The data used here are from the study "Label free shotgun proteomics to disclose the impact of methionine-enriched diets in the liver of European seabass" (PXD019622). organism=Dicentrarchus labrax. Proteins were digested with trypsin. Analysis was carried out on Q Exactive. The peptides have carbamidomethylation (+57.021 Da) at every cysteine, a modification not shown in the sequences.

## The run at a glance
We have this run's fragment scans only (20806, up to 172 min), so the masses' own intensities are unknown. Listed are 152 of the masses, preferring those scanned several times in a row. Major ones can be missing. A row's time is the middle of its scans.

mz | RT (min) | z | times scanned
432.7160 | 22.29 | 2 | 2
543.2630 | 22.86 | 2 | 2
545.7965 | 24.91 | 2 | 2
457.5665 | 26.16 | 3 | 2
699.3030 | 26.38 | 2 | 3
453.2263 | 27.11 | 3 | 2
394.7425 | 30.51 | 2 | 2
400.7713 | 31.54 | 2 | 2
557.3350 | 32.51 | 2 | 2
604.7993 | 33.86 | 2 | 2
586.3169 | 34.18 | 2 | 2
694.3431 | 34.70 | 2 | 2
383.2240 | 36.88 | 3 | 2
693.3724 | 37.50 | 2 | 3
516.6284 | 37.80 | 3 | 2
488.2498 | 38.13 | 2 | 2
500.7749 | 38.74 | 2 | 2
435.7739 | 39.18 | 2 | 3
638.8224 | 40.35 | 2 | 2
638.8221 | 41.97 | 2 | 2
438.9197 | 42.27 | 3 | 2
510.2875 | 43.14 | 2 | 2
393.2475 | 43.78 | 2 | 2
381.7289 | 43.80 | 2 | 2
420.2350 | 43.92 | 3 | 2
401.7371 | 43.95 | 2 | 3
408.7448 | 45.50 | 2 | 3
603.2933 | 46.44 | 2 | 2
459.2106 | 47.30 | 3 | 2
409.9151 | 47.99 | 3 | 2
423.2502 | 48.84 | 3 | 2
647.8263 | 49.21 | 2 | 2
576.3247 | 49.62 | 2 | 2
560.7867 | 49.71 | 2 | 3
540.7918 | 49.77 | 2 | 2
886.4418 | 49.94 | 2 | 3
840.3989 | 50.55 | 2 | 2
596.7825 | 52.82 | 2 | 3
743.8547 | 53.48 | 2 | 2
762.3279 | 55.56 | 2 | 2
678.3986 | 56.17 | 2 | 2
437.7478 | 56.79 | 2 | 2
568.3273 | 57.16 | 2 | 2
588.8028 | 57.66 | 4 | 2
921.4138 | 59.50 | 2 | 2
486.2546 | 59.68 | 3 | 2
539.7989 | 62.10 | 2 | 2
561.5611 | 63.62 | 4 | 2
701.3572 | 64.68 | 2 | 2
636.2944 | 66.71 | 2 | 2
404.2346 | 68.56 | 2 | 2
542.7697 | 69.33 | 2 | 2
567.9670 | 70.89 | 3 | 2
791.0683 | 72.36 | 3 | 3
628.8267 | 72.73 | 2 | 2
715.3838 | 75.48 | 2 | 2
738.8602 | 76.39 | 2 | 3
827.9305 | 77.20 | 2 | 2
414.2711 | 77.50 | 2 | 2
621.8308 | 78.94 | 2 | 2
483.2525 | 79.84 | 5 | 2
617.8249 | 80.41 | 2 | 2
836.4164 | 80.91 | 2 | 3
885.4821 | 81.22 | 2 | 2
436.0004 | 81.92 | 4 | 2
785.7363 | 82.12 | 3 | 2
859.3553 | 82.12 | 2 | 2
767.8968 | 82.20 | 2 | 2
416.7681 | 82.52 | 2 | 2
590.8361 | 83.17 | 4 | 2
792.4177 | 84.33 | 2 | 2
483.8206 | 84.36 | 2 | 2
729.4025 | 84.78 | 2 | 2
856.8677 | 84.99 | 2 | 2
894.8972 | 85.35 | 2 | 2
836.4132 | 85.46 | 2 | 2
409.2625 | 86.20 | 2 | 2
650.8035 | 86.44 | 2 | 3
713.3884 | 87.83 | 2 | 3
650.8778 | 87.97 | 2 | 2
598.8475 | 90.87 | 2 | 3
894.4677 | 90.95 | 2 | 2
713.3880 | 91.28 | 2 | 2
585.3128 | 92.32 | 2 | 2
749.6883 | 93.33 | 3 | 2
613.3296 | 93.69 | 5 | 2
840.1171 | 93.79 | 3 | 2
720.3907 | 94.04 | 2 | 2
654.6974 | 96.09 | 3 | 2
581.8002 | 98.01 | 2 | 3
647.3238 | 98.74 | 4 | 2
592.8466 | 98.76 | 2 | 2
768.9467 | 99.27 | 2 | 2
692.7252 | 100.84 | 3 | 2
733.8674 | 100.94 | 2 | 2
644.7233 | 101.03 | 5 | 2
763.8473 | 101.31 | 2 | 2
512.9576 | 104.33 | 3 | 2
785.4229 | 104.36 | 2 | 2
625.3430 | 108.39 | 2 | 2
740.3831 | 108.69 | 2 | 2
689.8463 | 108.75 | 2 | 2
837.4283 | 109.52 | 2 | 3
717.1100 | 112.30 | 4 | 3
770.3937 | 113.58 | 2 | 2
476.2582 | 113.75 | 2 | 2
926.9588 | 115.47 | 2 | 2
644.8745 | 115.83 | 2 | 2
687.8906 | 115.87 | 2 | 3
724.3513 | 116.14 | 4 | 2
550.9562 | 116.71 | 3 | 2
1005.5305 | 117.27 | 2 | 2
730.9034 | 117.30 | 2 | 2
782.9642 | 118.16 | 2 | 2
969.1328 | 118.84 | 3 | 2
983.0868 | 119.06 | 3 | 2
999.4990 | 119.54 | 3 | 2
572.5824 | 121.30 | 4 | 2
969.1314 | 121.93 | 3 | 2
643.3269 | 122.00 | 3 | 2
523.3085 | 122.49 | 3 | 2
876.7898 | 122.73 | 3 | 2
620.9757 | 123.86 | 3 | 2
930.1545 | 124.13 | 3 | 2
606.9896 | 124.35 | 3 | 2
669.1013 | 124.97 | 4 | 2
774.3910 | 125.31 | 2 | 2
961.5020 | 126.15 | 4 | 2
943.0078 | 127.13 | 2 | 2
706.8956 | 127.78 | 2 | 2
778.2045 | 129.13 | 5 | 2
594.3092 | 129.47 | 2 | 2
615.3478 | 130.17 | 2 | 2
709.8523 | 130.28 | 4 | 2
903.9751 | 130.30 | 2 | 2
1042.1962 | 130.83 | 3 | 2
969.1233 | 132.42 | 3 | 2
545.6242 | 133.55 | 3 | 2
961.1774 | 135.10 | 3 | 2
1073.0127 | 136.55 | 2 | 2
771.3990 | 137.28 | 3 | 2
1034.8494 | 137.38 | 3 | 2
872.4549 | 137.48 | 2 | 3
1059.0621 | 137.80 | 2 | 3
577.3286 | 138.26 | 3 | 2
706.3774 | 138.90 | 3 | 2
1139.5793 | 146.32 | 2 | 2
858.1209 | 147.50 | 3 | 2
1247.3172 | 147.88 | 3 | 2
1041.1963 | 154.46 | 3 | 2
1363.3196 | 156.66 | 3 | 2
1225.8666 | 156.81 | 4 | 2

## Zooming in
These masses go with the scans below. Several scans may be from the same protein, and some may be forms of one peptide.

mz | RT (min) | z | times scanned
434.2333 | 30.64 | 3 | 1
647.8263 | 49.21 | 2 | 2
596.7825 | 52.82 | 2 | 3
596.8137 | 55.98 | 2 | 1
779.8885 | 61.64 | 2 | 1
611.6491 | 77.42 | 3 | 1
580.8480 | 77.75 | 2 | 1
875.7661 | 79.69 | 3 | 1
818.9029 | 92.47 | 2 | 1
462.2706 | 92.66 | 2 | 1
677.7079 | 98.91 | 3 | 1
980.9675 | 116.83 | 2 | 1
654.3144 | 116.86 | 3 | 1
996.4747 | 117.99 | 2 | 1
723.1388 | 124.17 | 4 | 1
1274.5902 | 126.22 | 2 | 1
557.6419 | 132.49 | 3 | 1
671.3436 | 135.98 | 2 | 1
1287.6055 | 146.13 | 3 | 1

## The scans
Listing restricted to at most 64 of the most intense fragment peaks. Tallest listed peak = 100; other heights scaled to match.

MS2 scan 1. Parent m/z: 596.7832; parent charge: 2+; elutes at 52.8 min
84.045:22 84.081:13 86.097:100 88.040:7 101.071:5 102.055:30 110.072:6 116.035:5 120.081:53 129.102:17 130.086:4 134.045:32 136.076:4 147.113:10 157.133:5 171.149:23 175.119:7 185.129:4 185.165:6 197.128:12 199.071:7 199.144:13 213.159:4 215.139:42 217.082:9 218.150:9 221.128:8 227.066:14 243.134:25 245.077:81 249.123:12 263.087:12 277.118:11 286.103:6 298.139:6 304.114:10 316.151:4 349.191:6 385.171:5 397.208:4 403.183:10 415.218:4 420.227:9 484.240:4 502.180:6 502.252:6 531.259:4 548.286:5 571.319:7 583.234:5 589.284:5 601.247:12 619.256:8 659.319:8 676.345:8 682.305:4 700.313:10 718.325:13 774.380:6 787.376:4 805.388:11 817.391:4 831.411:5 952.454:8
Fragment assignments: none
Peptide call: no peptide assigned

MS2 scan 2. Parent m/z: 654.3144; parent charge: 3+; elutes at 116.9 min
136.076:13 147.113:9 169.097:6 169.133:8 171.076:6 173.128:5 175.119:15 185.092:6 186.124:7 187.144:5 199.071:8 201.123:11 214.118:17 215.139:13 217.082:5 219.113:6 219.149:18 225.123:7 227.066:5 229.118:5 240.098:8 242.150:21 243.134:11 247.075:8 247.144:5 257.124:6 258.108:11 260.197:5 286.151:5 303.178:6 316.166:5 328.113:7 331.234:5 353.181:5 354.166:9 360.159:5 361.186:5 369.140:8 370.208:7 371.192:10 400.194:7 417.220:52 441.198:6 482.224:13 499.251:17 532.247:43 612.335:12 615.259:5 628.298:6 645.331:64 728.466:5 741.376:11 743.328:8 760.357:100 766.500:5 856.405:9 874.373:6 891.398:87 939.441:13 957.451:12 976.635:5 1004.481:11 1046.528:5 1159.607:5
Fragment assignments: 175.119 = y1 +R; 303.178 = y2 +Q; 417.220 = y3 +N; 532.247 = y4 +D; 645.331 = y5 +L; 760.357 = y6 +D; 891.398 = y7 +M; 1004.481 = y8 +L; 242.150 = b2 +LQ; 370.208 = b3 +Q; 499.251 = b4 +E; 612.335 = b5 +L; 741.376 = b6 +E; 856.405 = b7 +D; 957.451 = b8 +T; 286.151 = y2-17; 400.194 = y3-17; 628.298 = y5-17; 743.328 = y6-17; 874.373 = y7-17; 225.123 = b2-17; 353.181 = b3-17; 482.224 = b4-17; 939.441 = b8-18; 187.144 = internal-TL-28; 199.071 = internal-DT-18; 201.123 = internal-DL-28; 215.139 = internal-TL; 217.082 = internal-DT; 229.118 = internal-DL; 240.098 = internal-QE-18; 243.134 = internal-EL; 247.075 = internal-MD; 257.124 = internal-QQ; 258.108 = internal-QE; 360.159 = internal-LMD; 371.192 = internal-QEL
Peptide call: LQQELEDTLMDLDNQR
Chance of being right: 99%
Source protein: Myosin heavy chain 11 (myh11a, A0A8C4HPL7)

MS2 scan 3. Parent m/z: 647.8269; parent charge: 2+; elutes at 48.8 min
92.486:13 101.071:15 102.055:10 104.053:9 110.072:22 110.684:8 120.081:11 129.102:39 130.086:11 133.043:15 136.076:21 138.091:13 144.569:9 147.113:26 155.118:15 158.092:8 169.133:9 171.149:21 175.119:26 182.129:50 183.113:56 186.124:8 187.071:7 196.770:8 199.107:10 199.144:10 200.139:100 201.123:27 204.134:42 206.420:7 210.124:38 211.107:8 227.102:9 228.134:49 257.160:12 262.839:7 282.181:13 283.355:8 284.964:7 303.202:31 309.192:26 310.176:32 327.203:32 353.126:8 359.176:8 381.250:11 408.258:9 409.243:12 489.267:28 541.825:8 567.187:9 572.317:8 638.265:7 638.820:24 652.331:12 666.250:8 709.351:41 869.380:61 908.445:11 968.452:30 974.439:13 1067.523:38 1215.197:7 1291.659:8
Fragment assignments: 147.113 = y1 +K; 204.134 = y2 +G; 303.202 = y3 +V; 489.267 = y5 +GE; 652.331 = y6 +Y; 709.351 = y7 +G; 869.380 = y8 +C; 968.452 = y9 +V; 1067.523 = y10 +V; 228.134 = b2 +QV; 327.203 = b3 +V; 129.102 = y1-18; 130.086 = y1-17; 186.124 = y2-18; 210.124 = b2-18; 211.107 = b2-17; 309.192 = b3-18; 310.176 = b3-17; 408.258 = b4-18; 409.243 = b4-17; 974.439 = b9-18; 101.071 = a1; 200.139 = a2; 638.820 = parent-18^2; 171.149 = internal-VV-28; 187.071 = internal-GE; 199.144 = internal-VV; 359.176 = internal-VVC; 102.055 = Imm-E; 133.043 = Imm-C(cam); 136.076 = Imm-Y
Peptide call: QVVVCGYGEVGK
Chance of being right: 99%
Source protein: S-adenosyl-L-homocysteine hydrolase NAD binding domain-containing protein (LOC127371790, A0A8P4GA38)

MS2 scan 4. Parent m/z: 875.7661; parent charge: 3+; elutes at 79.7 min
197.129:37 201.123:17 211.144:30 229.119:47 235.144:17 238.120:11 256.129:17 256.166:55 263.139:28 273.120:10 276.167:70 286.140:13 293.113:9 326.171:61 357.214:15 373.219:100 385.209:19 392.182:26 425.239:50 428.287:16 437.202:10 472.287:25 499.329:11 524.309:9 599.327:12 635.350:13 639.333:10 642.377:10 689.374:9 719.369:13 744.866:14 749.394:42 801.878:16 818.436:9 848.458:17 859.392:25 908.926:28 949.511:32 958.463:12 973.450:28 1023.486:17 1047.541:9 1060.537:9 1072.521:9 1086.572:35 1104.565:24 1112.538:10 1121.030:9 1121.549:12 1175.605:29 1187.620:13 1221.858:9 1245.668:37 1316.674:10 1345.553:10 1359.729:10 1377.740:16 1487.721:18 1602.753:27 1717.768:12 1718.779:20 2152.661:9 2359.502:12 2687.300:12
Fragment assignments: 276.167 = y2 +TR; 373.219 = y3 +P; 472.287 = y4 +V; 635.350 = y5 +Y; 749.394 = y6 +N; 848.458 = y7 +V; 949.511 = y8 +T; 1086.572 = y9 +H; 1187.620 = y10 +T; 1487.721 = y13 +GDQ; 1602.753 = y14 +N(deam); 801.878 = y14^2; 1717.768 = y15 +D; 859.392 = y15^2; 908.926 = y16^2 +V; 958.463 = y17^2 +V; 1072.521 = y19^2 +VE; 256.166 = b3 +GVV; 385.209 = b4 +E; 1112.538 = y20-17^2; 357.214 = a4; 197.129 = internal-PV; 201.123 = internal-TV; 229.119 = internal-VE; 235.144 = internal-YV-28; 263.139 = internal-YV; 326.171 = internal-VEP; 425.239 = internal-VVEP; 524.309 = internal-PVEVV; 639.333 = internal-PVEVVD; 1718.779 = y15 M+1
Peptide call: GVVEPVEVVDN(deam)GDQTHTVNYVPTR
Chance of being right: 90%
Source protein: Calponin-homology (CH) domain-containing protein (A0A8C4I1L6)

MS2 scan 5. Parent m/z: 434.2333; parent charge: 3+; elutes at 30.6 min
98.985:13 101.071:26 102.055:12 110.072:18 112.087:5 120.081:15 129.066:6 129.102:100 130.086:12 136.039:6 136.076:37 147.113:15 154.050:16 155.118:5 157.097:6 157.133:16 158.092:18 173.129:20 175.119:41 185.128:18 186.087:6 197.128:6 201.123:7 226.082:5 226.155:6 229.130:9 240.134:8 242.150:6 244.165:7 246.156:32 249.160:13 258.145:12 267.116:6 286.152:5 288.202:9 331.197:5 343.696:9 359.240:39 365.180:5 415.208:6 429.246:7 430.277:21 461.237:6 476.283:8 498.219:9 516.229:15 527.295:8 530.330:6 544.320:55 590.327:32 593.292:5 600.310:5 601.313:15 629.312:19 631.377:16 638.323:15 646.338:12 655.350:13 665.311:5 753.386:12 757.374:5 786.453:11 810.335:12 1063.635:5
Fragment assignments: 175.119 = y1 +R; 246.156 = y2 +A; 359.240 = y3 +L; 430.277 = y4 +A; 544.320 = y5 +N; 258.145 = b2 +KE; 516.229 = b4 +EE; 629.312 = b5 +L; 757.374 = b6 +Q; 158.092 = y1-17; 229.130 = y2-17; 527.295 = y5-17; 655.350 = y6-17; 240.134 = b2-18; 498.219 = b4-18; 101.071 = Imm-Q; 102.055 = Imm-E; 112.087 = Imm-R-17
Peptide call: KEEELQNALAR
Chance of being right: 99%
Source protein: Myosin heavy chain 11 (myh11a, A0A8C4HPL7)

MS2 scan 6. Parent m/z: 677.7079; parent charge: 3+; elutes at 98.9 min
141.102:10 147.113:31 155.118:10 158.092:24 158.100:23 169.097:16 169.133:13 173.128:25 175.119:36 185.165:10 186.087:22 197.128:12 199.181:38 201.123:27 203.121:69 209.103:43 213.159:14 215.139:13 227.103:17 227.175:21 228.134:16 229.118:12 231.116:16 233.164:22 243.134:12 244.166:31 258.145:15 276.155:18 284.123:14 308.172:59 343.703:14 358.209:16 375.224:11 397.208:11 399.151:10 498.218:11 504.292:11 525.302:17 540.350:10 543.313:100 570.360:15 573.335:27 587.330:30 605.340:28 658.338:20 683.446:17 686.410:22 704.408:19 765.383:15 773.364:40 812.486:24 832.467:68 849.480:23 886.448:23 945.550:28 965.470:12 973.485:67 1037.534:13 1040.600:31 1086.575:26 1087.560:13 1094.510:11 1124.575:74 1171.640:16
Fragment assignments: 147.113 = y1 +K; 276.155 = y2 +E; 375.224 = y3 +V; 543.313 = y5 +PA; 658.338 = y6 +D; 773.364 = y7 +D; 886.448 = y8 +I; 973.485 = y9 +S; 1086.575 = y10 +L; 209.103 = b2 +AH; 308.172 = b3 +V; 504.292 = b5 +PV; 605.340 = b6 +T; 704.408 = b7 +V; 832.467 = b8 +Q; 945.550 = b9 +L; 573.335 = b11^2 +LS; 258.145 = y2-18; 525.302 = y5-18; 587.330 = b6-18; 343.703 = b7-18^2; 141.102 = internal-PA-28; 169.097 = internal-PA; 169.133 = internal-VP-28; 173.128 = internal-VT-28; 197.128 = internal-VP; 199.181 = internal-LL-28; 201.123 = internal-VT; 227.175 = internal-LL; 228.134 = internal-VQ; 229.118 = internal-ID; 284.123 = internal-DPA; 397.208 = internal-PAVE; 399.151 = internal-DDPA
Peptide call: AHVPVTVQLLSIDDPAVEK
Chance of being right: 99%
Source protein: Alanyl-tRNA synthetase domain-containing protein 1 (AARSD1, E6ZGR4)

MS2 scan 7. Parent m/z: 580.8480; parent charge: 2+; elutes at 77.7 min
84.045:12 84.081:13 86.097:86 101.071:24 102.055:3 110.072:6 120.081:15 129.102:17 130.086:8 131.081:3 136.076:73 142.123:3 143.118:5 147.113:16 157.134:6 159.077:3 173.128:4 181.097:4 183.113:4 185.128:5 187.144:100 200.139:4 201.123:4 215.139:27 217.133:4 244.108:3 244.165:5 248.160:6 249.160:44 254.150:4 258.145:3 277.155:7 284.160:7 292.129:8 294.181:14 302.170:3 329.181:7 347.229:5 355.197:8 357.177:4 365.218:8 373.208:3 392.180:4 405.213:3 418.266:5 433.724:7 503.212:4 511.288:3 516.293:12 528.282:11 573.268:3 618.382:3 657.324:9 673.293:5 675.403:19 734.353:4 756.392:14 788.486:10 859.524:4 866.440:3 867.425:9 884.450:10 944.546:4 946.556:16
Fragment assignments: 147.113 = y1 +K; 248.160 = y2 +T; 347.229 = y3 +V; 418.266 = y4 +A; 618.382 = y6 +SL; 675.403 = y7 +G; 788.486 = y8 +L; 859.524 = y9 +A; 946.556 = y10 +S; 215.139 = b2 +TL; 302.170 = b3 +S; 373.208 = b4 +A; 129.102 = y1-18; 130.086 = y1-17; 284.160 = b3-18; 355.197 = b4-18; 187.144 = a2; 131.081 = internal-SA-28; 157.134 = internal-AL-28; 159.077 = internal-SA; 173.128 = internal-LS-28; 183.113 = internal-LS-18; 185.128 = internal-AL; 201.123 = internal-LS; 258.145 = internal-LGS; 329.181 = internal-SALG; 84.081 = Imm-K-17; 86.097 = Imm-L/I
Peptide call: TLSALGSLAVTK
Chance of being right: 99%
Source protein: Transgelin (tagln, A0A8P4GMC9)

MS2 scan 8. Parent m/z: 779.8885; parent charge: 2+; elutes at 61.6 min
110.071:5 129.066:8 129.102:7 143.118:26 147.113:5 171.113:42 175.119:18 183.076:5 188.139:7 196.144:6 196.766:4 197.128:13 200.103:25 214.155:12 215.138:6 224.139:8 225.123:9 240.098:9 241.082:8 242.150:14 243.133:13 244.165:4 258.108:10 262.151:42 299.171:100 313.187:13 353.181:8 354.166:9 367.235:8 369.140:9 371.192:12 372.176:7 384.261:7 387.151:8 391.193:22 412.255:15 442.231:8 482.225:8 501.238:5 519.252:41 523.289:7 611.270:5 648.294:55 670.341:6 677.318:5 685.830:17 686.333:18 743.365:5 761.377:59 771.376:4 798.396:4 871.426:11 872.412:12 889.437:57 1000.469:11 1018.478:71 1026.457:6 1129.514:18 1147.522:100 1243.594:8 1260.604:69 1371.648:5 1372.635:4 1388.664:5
Fragment assignments: 175.119 = y1 +R; 262.151 = y2 +S; 391.193 = y3 +E; 519.252 = y4 +Q; 648.294 = y5 +E; 761.377 = y6 +L; 889.437 = y7 +Q; 1018.478 = y8 +E; 1147.522 = y9 +E; 1260.604 = y10 +L; 1388.664 = y11 +Q; 171.113 = b2 +VA; 299.171 = b3 +Q; 412.255 = b4 +L; 670.341 = b6 +EE; 798.396 = b7 +Q; 501.238 = y4-18; 743.365 = y6-18; 871.426 = y7-18; 872.412 = y7-17; 1000.469 = y8-18; 1129.514 = y9-18; 1371.648 = y11-17; 685.830 = y11-18^2; 523.289 = b5-18; 143.118 = a2; 384.261 = a4; 771.376 = parent-17^2; 200.103 = internal-AQ; 214.155 = internal-QL-28; 215.138 = internal-LE-28; 225.123 = internal-LE-18; 240.098 = internal-EQ-18; 242.150 = internal-QL; 243.133 = internal-LE; 258.108 = internal-EQ; 313.187 = internal-AQL; 353.181 = internal-QLE-18; 354.166 = internal-LEE-18; 369.140 = internal-EEQ-18; 371.192 = internal-QLE; 372.176 = internal-LEE; 387.151 = internal-EEQ; 442.231 = internal-AQLE; 686.333 = y11-18^2 M+1
Peptide call: VAQLEEQLEQESR
Chance of being right: 99%
Source protein: Myosin heavy chain 11 (myh11a, A0A8C4HPL7)

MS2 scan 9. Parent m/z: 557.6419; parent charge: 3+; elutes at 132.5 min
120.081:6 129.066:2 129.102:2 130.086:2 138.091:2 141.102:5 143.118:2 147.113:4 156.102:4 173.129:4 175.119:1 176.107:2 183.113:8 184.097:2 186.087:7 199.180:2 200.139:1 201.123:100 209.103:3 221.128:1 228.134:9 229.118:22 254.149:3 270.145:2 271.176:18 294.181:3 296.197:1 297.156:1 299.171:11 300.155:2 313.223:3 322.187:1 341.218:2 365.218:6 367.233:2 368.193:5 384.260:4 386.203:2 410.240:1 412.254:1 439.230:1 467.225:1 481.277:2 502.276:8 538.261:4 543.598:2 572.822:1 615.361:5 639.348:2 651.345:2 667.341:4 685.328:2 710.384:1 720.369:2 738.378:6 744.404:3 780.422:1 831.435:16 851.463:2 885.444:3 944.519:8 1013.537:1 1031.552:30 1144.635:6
Fragment assignments: none
Peptide call: no peptide assigned

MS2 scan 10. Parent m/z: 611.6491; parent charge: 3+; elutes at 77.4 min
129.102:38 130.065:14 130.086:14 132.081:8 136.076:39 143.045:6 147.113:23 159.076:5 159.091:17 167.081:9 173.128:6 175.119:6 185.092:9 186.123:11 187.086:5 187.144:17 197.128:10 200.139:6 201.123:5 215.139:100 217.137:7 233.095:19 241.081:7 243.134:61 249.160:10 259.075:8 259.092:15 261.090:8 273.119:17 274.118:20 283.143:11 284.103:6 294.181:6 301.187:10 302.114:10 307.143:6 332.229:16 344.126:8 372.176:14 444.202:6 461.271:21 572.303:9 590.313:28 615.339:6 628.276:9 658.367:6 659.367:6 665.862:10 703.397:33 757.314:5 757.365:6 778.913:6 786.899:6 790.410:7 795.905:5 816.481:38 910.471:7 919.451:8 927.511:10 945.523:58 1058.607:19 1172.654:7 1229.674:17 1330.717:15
Fragment assignments: 147.113 = y1 +K; 332.229 = y3 +GK; 461.271 = y4 +E; 590.313 = y5 +E; 703.397 = y6 +L; 816.481 = y7 +L; 945.523 = y8 +E; 1058.607 = y9 +I; 1172.654 = y10 +N; 1229.674 = y11 +G; 615.339 = y11^2; 1330.717 = y12 +T; 665.862 = y12^2; 795.905 = y14^2 +EM; 243.134 = b2 +LE; 372.176 = b3 +E; 129.102 = y1-18; 130.086 = y1-17; 572.303 = y5-18; 927.511 = y8-18; 786.899 = y14-18^2; 757.314 = b7-18; 215.139 = a2; 159.076 = internal-TG; 186.123 = internal-GK; 233.095 = internal-MT; 241.081 = internal-EE-18; 259.092 = internal-EE; 261.090 = internal-EM; 273.119 = internal-TGN
Peptide call: LEEMTGNIELLEEGKK
Chance of being right: 99%
Source protein: Myosin heavy chain 11 (myh11a, A0A8C4HPL7)

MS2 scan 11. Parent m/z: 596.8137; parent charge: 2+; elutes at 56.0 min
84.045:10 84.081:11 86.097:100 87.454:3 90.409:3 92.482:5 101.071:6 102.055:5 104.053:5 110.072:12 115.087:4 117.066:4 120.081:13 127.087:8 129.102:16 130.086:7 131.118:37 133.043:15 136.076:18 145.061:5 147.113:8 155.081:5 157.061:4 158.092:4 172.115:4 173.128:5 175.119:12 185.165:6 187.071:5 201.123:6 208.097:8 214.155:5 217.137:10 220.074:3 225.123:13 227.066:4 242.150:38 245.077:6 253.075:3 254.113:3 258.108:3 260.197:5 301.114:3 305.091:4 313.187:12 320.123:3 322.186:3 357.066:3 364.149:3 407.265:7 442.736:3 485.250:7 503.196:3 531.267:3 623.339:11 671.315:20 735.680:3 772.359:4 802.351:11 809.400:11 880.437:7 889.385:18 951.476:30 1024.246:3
Fragment assignments: 147.113 = y1 +K; 260.197 = y2 +L; 407.265 = y3 +F; 623.339 = y5 +SE; 809.400 = y7 +GE; 880.437 = y8 +A; 951.476 = y9 +A; 242.150 = b2 +LQ; 313.187 = b3 +A; 129.102 = y1-18; 130.086 = y1-17; 531.267 = y10-18^2; 225.123 = b2-17; 214.155 = a2; 187.071 = internal-GE; 258.108 = internal-AGE; 364.149 = internal-SEF; 84.045 = Imm-E-18; 84.081 = Imm-K-17; 86.097 = Imm-L/I; 101.071 = Imm-Q; 102.055 = Imm-E; 120.081 = Imm-F
Peptide call: LQAAGESEFLK
Chance of being right: 99%
Source protein: Huntingtin-interacting protein 1-related protein (hip1, A0A8C4DZM6)

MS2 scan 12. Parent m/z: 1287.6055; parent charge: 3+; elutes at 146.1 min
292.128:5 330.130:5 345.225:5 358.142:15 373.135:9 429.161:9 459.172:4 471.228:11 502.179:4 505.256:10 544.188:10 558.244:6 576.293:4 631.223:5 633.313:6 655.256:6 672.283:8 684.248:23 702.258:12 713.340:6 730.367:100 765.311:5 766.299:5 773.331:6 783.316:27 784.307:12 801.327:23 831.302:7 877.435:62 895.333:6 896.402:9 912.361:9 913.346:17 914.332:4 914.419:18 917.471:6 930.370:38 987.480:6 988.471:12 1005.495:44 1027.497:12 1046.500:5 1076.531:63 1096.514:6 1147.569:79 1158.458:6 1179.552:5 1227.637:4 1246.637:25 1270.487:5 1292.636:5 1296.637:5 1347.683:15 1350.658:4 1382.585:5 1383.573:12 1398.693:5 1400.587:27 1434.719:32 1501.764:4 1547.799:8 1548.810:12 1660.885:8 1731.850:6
Fragment assignments: 345.225 = y3 +GLR; 505.256 = y4 +C; 576.293 = y5 +A; 633.313 = y6 +G; 730.367 = y7 +P; 877.435 = y8 +F; 1005.495 = y9 +Q; 1076.531 = y10 +A; 1147.569 = y11 +A; 1246.637 = y12 +V; 1347.683 = y13 +T; 1434.719 = y14 +S; 1547.799 = y15 +L; 1660.885 = y16 +L; 558.244 = b5; 672.283 = b6 +N; 801.327 = b7 +E; 930.370 = b8 +E; 1158.458 = b10 +PM; 1400.587 = b12 +EI; 713.340 = y7-17; 988.471 = y9-17; 655.256 = b6-17; 783.316 = b7-18; 784.307 = b7-17; 912.361 = b8-18; 913.346 = b8-17; 1270.487 = b11-17; 1382.585 = b12-18; 1383.573 = b12-17; 773.331 = a7; 330.130 = internal-AEE; 358.142 = internal-EPM; 373.135 = internal-EEN; 429.161 = internal-PSED; 459.172 = internal-AEEE; 471.228 = internal-PMEI; 502.179 = internal-EEEN; 544.188 = internal-PSEDD; 1548.810 = y15 M+1
Peptide call: VAEEENEEPMEIPSEDDGTVLLSTVAAQFPGACGLR
Chance of being right: 99%
Source protein: TAR DNA-binding protein 43 (tardbpb, A0A8P4K088)

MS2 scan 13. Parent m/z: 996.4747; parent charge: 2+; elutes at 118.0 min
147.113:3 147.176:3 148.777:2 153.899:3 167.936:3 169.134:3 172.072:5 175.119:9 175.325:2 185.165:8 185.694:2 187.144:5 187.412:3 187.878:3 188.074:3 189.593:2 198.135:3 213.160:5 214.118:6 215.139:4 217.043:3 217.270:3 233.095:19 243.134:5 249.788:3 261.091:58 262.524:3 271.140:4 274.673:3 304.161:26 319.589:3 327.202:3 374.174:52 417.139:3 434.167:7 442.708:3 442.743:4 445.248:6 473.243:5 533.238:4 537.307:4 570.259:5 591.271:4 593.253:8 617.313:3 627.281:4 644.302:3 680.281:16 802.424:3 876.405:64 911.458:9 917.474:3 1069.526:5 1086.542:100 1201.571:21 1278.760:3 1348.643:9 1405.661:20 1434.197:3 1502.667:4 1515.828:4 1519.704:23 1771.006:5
Fragment assignments: 175.119 = y1 +R; 304.161 = y2 +E; 593.253 = y5 +SSD; 680.281 = y6 +S; 876.405 = y8 +PV; 1086.542 = y10 +PL; 1201.571 = y11 +D; 1348.643 = y12 +F; 1405.661 = y13 +G; 1519.704 = y14 +N; 261.091 = b2 +ME; 374.174 = b3 +L; 473.243 = b4 +V; 644.302 = b6 +NG; 1502.667 = y14-17; 570.259 = b5-17; 627.281 = b6-17; 233.095 = a2; 445.248 = a4; 172.072 = internal-NG; 185.165 = internal-LV-28; 213.160 = internal-LV; 214.118 = internal-VN; 215.139 = internal-EL-28; 243.134 = internal-EL; 271.140 = internal-VNG; 327.202 = internal-LVN; 434.167 = internal-NGFD
Peptide call: MELVNGFDPLPVSSSDER
Chance of being right: 99%
Source protein: Peptidase M20 domain containing 1, tandem duplicate 2 (A0A8P4FW48)

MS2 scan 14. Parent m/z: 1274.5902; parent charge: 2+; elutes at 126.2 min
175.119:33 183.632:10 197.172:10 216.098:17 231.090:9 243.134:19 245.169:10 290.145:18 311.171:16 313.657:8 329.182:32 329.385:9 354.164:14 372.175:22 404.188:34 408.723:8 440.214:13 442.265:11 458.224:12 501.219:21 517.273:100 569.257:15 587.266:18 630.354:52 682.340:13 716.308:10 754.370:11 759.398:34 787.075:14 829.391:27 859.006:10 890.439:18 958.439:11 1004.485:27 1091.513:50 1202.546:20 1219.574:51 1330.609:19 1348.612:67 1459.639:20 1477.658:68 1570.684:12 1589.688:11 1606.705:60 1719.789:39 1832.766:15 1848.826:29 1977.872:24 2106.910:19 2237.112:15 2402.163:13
Fragment assignments: 175.119 = y1 +R; 290.145 = y2 +D; 404.188 = y3 +N; 517.273 = y4 +L; 630.354 = y5 +I; 759.398 = y6 +E; 890.439 = y7 +M; 1004.485 = y8 +N; 1091.513 = y9 +S; 1219.574 = y10 +Q; 1348.612 = y11 +E; 1477.658 = y12 +E; 1606.705 = y13 +E; 1719.789 = y14 +L; 1848.826 = y15 +E; 1977.872 = y16 +E; 2106.910 = y17 +E; 329.182 = b3 +ISQ; 442.265 = b4 +L; 829.391 = b7 +EEE; 1202.546 = y10-17; 1330.609 = y11-18; 1459.639 = y12-18; 311.171 = b3-18; 682.340 = b6-18; 216.098 = internal-SQ; 243.134 = internal-LE; 354.164 = internal-LEE-18; 372.175 = internal-LEE; 458.224 = internal-SQLE; 501.219 = internal-LEEE
Peptide call: ISQLEEELEEEQSNMEILNDR
Chance of being right: 99%
Source protein: Myosin heavy chain 11 (myh11a, A0A8C4HPL7)

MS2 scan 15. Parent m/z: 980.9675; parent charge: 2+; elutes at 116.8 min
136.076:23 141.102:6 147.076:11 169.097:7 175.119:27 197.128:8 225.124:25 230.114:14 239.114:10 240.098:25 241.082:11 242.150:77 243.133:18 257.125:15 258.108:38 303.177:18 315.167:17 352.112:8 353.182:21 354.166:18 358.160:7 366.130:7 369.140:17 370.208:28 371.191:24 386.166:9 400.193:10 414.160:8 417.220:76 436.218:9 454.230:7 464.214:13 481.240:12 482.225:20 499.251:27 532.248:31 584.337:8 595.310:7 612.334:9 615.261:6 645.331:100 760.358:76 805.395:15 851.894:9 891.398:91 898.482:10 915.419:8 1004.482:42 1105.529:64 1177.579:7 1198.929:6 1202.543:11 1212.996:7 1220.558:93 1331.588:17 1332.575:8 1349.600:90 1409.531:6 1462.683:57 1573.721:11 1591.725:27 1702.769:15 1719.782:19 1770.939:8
Same neutral mass as scan 2, in a different charge state and at about the same time. Recurring here: scan 2's y1, y2, y3, y4, y5, y6, y7 and y8.
Fragment assignments: 175.119 = y1 +R; 303.177 = y2 +Q; 417.220 = y3 +N; 532.248 = y4 +D; 645.331 = y5 +L; 760.358 = y6 +D; 891.398 = y7 +M; 1004.482 = y8 +L; 1105.529 = y9 +T; 1220.558 = y10 +D; 1349.600 = y11 +E; 1462.683 = y12 +L; 1591.725 = y13 +E; 1719.782 = y14 +Q; 242.150 = b2 +LQ; 370.208 = b3 +Q; 499.251 = b4 +E; 612.334 = b5 +L; 400.193 = y3-17; 1202.543 = y10-18; 1331.588 = y11-18; 1332.575 = y11-17; 1573.721 = y13-18; 1702.769 = y14-17; 915.419 = y15-18^2; 225.124 = b2-17; 353.182 = b3-17; 481.240 = b4-18; 482.225 = b4-17; 595.310 = b5-17; 584.337 = a5; 230.114 = internal-QE-28; 240.098 = internal-QE-18; 243.133 = internal-EL; 257.125 = internal-QQ; 258.108 = internal-QE; 358.160 = internal-LED; 371.191 = internal-QEL; 386.166 = internal-QQE
Peptide call: LQQELEDTLMDLDNQR
Chance of being right: 99%
Source protein: Myosin heavy chain 11 (myh11a, A0A8C4HPL7)

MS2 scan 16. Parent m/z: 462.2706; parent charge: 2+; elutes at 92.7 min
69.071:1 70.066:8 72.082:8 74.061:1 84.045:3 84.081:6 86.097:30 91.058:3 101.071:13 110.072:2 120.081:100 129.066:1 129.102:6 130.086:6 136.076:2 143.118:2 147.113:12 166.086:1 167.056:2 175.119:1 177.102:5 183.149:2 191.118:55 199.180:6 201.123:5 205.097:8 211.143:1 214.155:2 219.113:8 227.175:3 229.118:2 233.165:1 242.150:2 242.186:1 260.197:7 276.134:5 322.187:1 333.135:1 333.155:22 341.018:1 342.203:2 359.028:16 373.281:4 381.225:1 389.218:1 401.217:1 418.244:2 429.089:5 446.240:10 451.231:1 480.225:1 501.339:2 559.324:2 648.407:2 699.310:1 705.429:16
Fragment assignments: 147.113 = y1 +K; 260.197 = y2 +I; 373.281 = y3 +I; 501.339 = y4 +Q; 648.407 = y5 +F; 705.429 = y6 +G; 219.113 = b2 +AF; 276.134 = b3 +G; 129.102 = y1-18; 130.086 = y1-17; 242.186 = y2-18; 191.118 = a2; 177.102 = internal-FG-28; 199.180 = internal-II-28; 205.097 = internal-FG; 214.155 = internal-QI-28; 227.175 = internal-II; 242.150 = internal-QI; 333.155 = internal-GFQ; 389.218 = internal-FQI; 446.240 = internal-GFQI; 480.225 = internal-FGFQ; 84.045 = Imm-Q-17; 84.081 = Imm-K-17; 86.097 = Imm-L/I; 101.071 = Imm-Q; 120.081 = Imm-F
Peptide call: AFGFQIIK
Chance of being right: 99%
Source protein: Peptidase M20 domain containing 1, tandem duplicate 2 (A0A8P4FW48)

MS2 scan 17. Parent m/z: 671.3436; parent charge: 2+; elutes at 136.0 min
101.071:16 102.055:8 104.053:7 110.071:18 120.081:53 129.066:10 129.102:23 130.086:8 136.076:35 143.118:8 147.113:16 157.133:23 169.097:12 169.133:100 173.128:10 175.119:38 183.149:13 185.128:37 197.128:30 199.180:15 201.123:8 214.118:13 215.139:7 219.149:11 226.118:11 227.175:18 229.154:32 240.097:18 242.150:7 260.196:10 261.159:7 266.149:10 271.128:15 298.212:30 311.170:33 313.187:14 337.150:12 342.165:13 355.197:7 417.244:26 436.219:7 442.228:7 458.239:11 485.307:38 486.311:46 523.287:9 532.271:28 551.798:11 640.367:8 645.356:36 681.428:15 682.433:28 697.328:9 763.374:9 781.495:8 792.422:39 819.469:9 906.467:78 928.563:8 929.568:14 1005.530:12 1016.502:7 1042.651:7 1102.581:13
Fragment assignments: 175.119 = y1 +R; 417.244 = y3 +LE; 532.271 = y4 +D; 645.356 = y5 +L; 792.422 = y6 +F; 906.467 = y7 +N; 1005.530 = y8 +V; 1102.581 = y9 +P; 551.798 = y9^2; 240.097 = b2 +(pyro)-QQ; 337.150 = b3 +P; 436.219 = b4 +V; 697.328 = b6 +NF; 311.170 = internal-PVN; 458.239 = internal-PVNF; 101.071 = Imm-Q; 102.055 = Imm-E; 120.081 = Imm-F
Peptide call: (pyro)-QQPVNFLDLER
Chance of being right: 99%
Source protein: Arylsulfatase A (arsa, A0A8C4NTJ8)

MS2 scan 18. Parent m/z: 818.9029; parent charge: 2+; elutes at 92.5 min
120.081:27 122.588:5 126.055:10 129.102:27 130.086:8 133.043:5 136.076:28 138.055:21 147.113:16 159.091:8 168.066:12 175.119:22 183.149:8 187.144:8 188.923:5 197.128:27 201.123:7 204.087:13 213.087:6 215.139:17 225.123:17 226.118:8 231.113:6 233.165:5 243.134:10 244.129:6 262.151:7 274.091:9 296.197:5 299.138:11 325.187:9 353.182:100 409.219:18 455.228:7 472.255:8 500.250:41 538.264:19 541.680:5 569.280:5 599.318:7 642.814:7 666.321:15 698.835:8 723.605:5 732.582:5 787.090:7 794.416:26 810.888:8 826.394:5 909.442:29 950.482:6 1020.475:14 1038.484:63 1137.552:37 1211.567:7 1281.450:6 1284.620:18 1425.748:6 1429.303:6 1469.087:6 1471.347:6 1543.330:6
Fragment assignments: 175.119 = y1 +R; 262.151 = y2 +S; 409.219 = y3 +F; 538.264 = y4 +E; 666.321 = y5 +Q; 794.416 = y6 +K; 909.442 = y7 +D; 455.228 = y7^2; 1038.484 = y8 +E; 1137.552 = y9 +V; 569.280 = y9^2; 1284.620 = y10 +F; 642.814 = y10^2; 225.123 = b2 +(pyro)-QI; 353.182 = b3 +Q; 500.250 = b4 +F; 599.318 = b5 +V; 1020.475 = y8-18; 1211.567 = b10-17; 197.128 = a2; 325.187 = a3; 472.255 = a4; 244.129 = internal-DK; 120.081 = Imm-F
Peptide call: (pyro)-QIQFVEDKQEFSR
Chance of being right: 99%
Source protein: S-adenosyl-L-homocysteine hydrolase NAD binding domain-containing protein (LOC127371790, A0A8P4GA38)

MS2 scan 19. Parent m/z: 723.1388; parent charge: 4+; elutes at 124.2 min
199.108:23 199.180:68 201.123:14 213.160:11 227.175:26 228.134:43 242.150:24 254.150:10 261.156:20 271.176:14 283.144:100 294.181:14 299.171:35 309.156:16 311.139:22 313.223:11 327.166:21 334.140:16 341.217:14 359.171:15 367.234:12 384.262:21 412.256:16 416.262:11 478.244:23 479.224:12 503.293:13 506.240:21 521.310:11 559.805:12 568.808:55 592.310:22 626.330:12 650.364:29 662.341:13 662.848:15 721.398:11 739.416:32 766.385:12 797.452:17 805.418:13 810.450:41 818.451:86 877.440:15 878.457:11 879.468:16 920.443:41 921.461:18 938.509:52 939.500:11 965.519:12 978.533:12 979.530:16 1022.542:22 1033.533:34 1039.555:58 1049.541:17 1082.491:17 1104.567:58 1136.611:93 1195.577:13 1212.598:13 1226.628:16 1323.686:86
Fragment assignments: 416.262 = y4; 503.293 = y5 +S; 650.364 = y6 +F; 721.398 = y7 +A; 818.451 = y8 +P; 965.519 = y9 +F; 1022.542 = y10 +G; 1226.628 = y12 +GF; 1323.686 = y13 +P; 662.341 = y13^2; 227.175 = b2 +IL; 1039.555 = b9; 199.180 = a2; 242.150 = internal-GAL; 299.171 = internal-GGAL; 313.223 = internal-ALK; 359.171 = internal-PGFG; 506.240 = internal-PGFGF; 662.848 = y13^2 M+1
Peptide call: ILQEGTLHFTGGALKPGFGFPAFSGIAR
Chance of being right: 90%
Source protein: Biliverdin reductase A (blvra, A0A8P4KFS8)

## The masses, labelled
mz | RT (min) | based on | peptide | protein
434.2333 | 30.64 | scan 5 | KEEELQNALAR | myh11a
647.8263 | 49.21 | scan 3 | QVVVCGYGEVGK | S-adenosyl-L-homocysteine hydrolase NAD binding domain-containing protein (A0A8P4GA38)
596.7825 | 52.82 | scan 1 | unknown | -
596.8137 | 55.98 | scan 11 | LQAAGESEFLK | hip1
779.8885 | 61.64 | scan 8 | VAQLEEQLEQESR | myh11a
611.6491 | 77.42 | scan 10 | LEEMTGNIELLEEGKK | myh11a
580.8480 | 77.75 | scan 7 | TLSALGSLAVTK | tagln
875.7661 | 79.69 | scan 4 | GVVEPVEVVDN(deam)GDQTHTVNYVPTR | Calponin-homology (CH) domain-containing protein (A0A8C4I1L6)
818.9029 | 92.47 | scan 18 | (pyro)-QIQFVEDKQEFSR | S-adenosyl-L-homocysteine hydrolase NAD binding domain-containing protein (A0A8P4GA38)
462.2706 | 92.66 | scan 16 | AFGFQIIK | Peptidase M20 domain containing 1, tandem duplicate 2 (A0A8P4FW48)
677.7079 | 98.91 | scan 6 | AHVPVTVQLLSIDDPAVEK | AARSD1
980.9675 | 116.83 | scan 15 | LQQELEDTLMDLDNQR | myh11a
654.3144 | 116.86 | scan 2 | LQQELEDTLMDLDNQR | myh11a
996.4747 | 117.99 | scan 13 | MELVNGFDPLPVSSSDER | Peptidase M20 domain containing 1, tandem duplicate 2 (A0A8P4FW48)
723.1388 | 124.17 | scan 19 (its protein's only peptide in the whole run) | ILQEGTLHFTGGALKPGFGFPAFSGIAR | blvra (rests on one peptide)
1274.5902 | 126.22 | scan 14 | ISQLEEELEEEQSNMEILNDR | myh11a
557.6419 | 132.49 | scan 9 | unknown | -
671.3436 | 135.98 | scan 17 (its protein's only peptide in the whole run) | (pyro)-QQPVNFLDLER | arsa (rests on one peptide)
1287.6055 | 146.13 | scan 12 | VAEEENEEPMEIPSEDDGTVLLSTVAAQFPGACGLR | tardbpb

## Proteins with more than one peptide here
- Scans 2, 5, 8, 10, 14 and 15: 5 peptides of Myosin heavy chain 11 (myh11a, A0A8C4HPL7). These scans cover residues 1095-1105, 1387-1402, 1432-1447, 1745-1765 and 1830-1842 of its 1943 residues.
- Scans 3 and 18: 2 peptides of S-adenosyl-L-homocysteine hydrolase NAD binding domain-containing protein (LOC127371790, A0A8P4GA38). These scans cover residues 61-73 and 333-344 of its 550 residues.
- Scans 13 and 16: 2 peptides of Peptidase M20 domain containing 1, tandem duplicate 2 (A0A8P4FW48). These scans cover residues 459-484 of its 574 residues.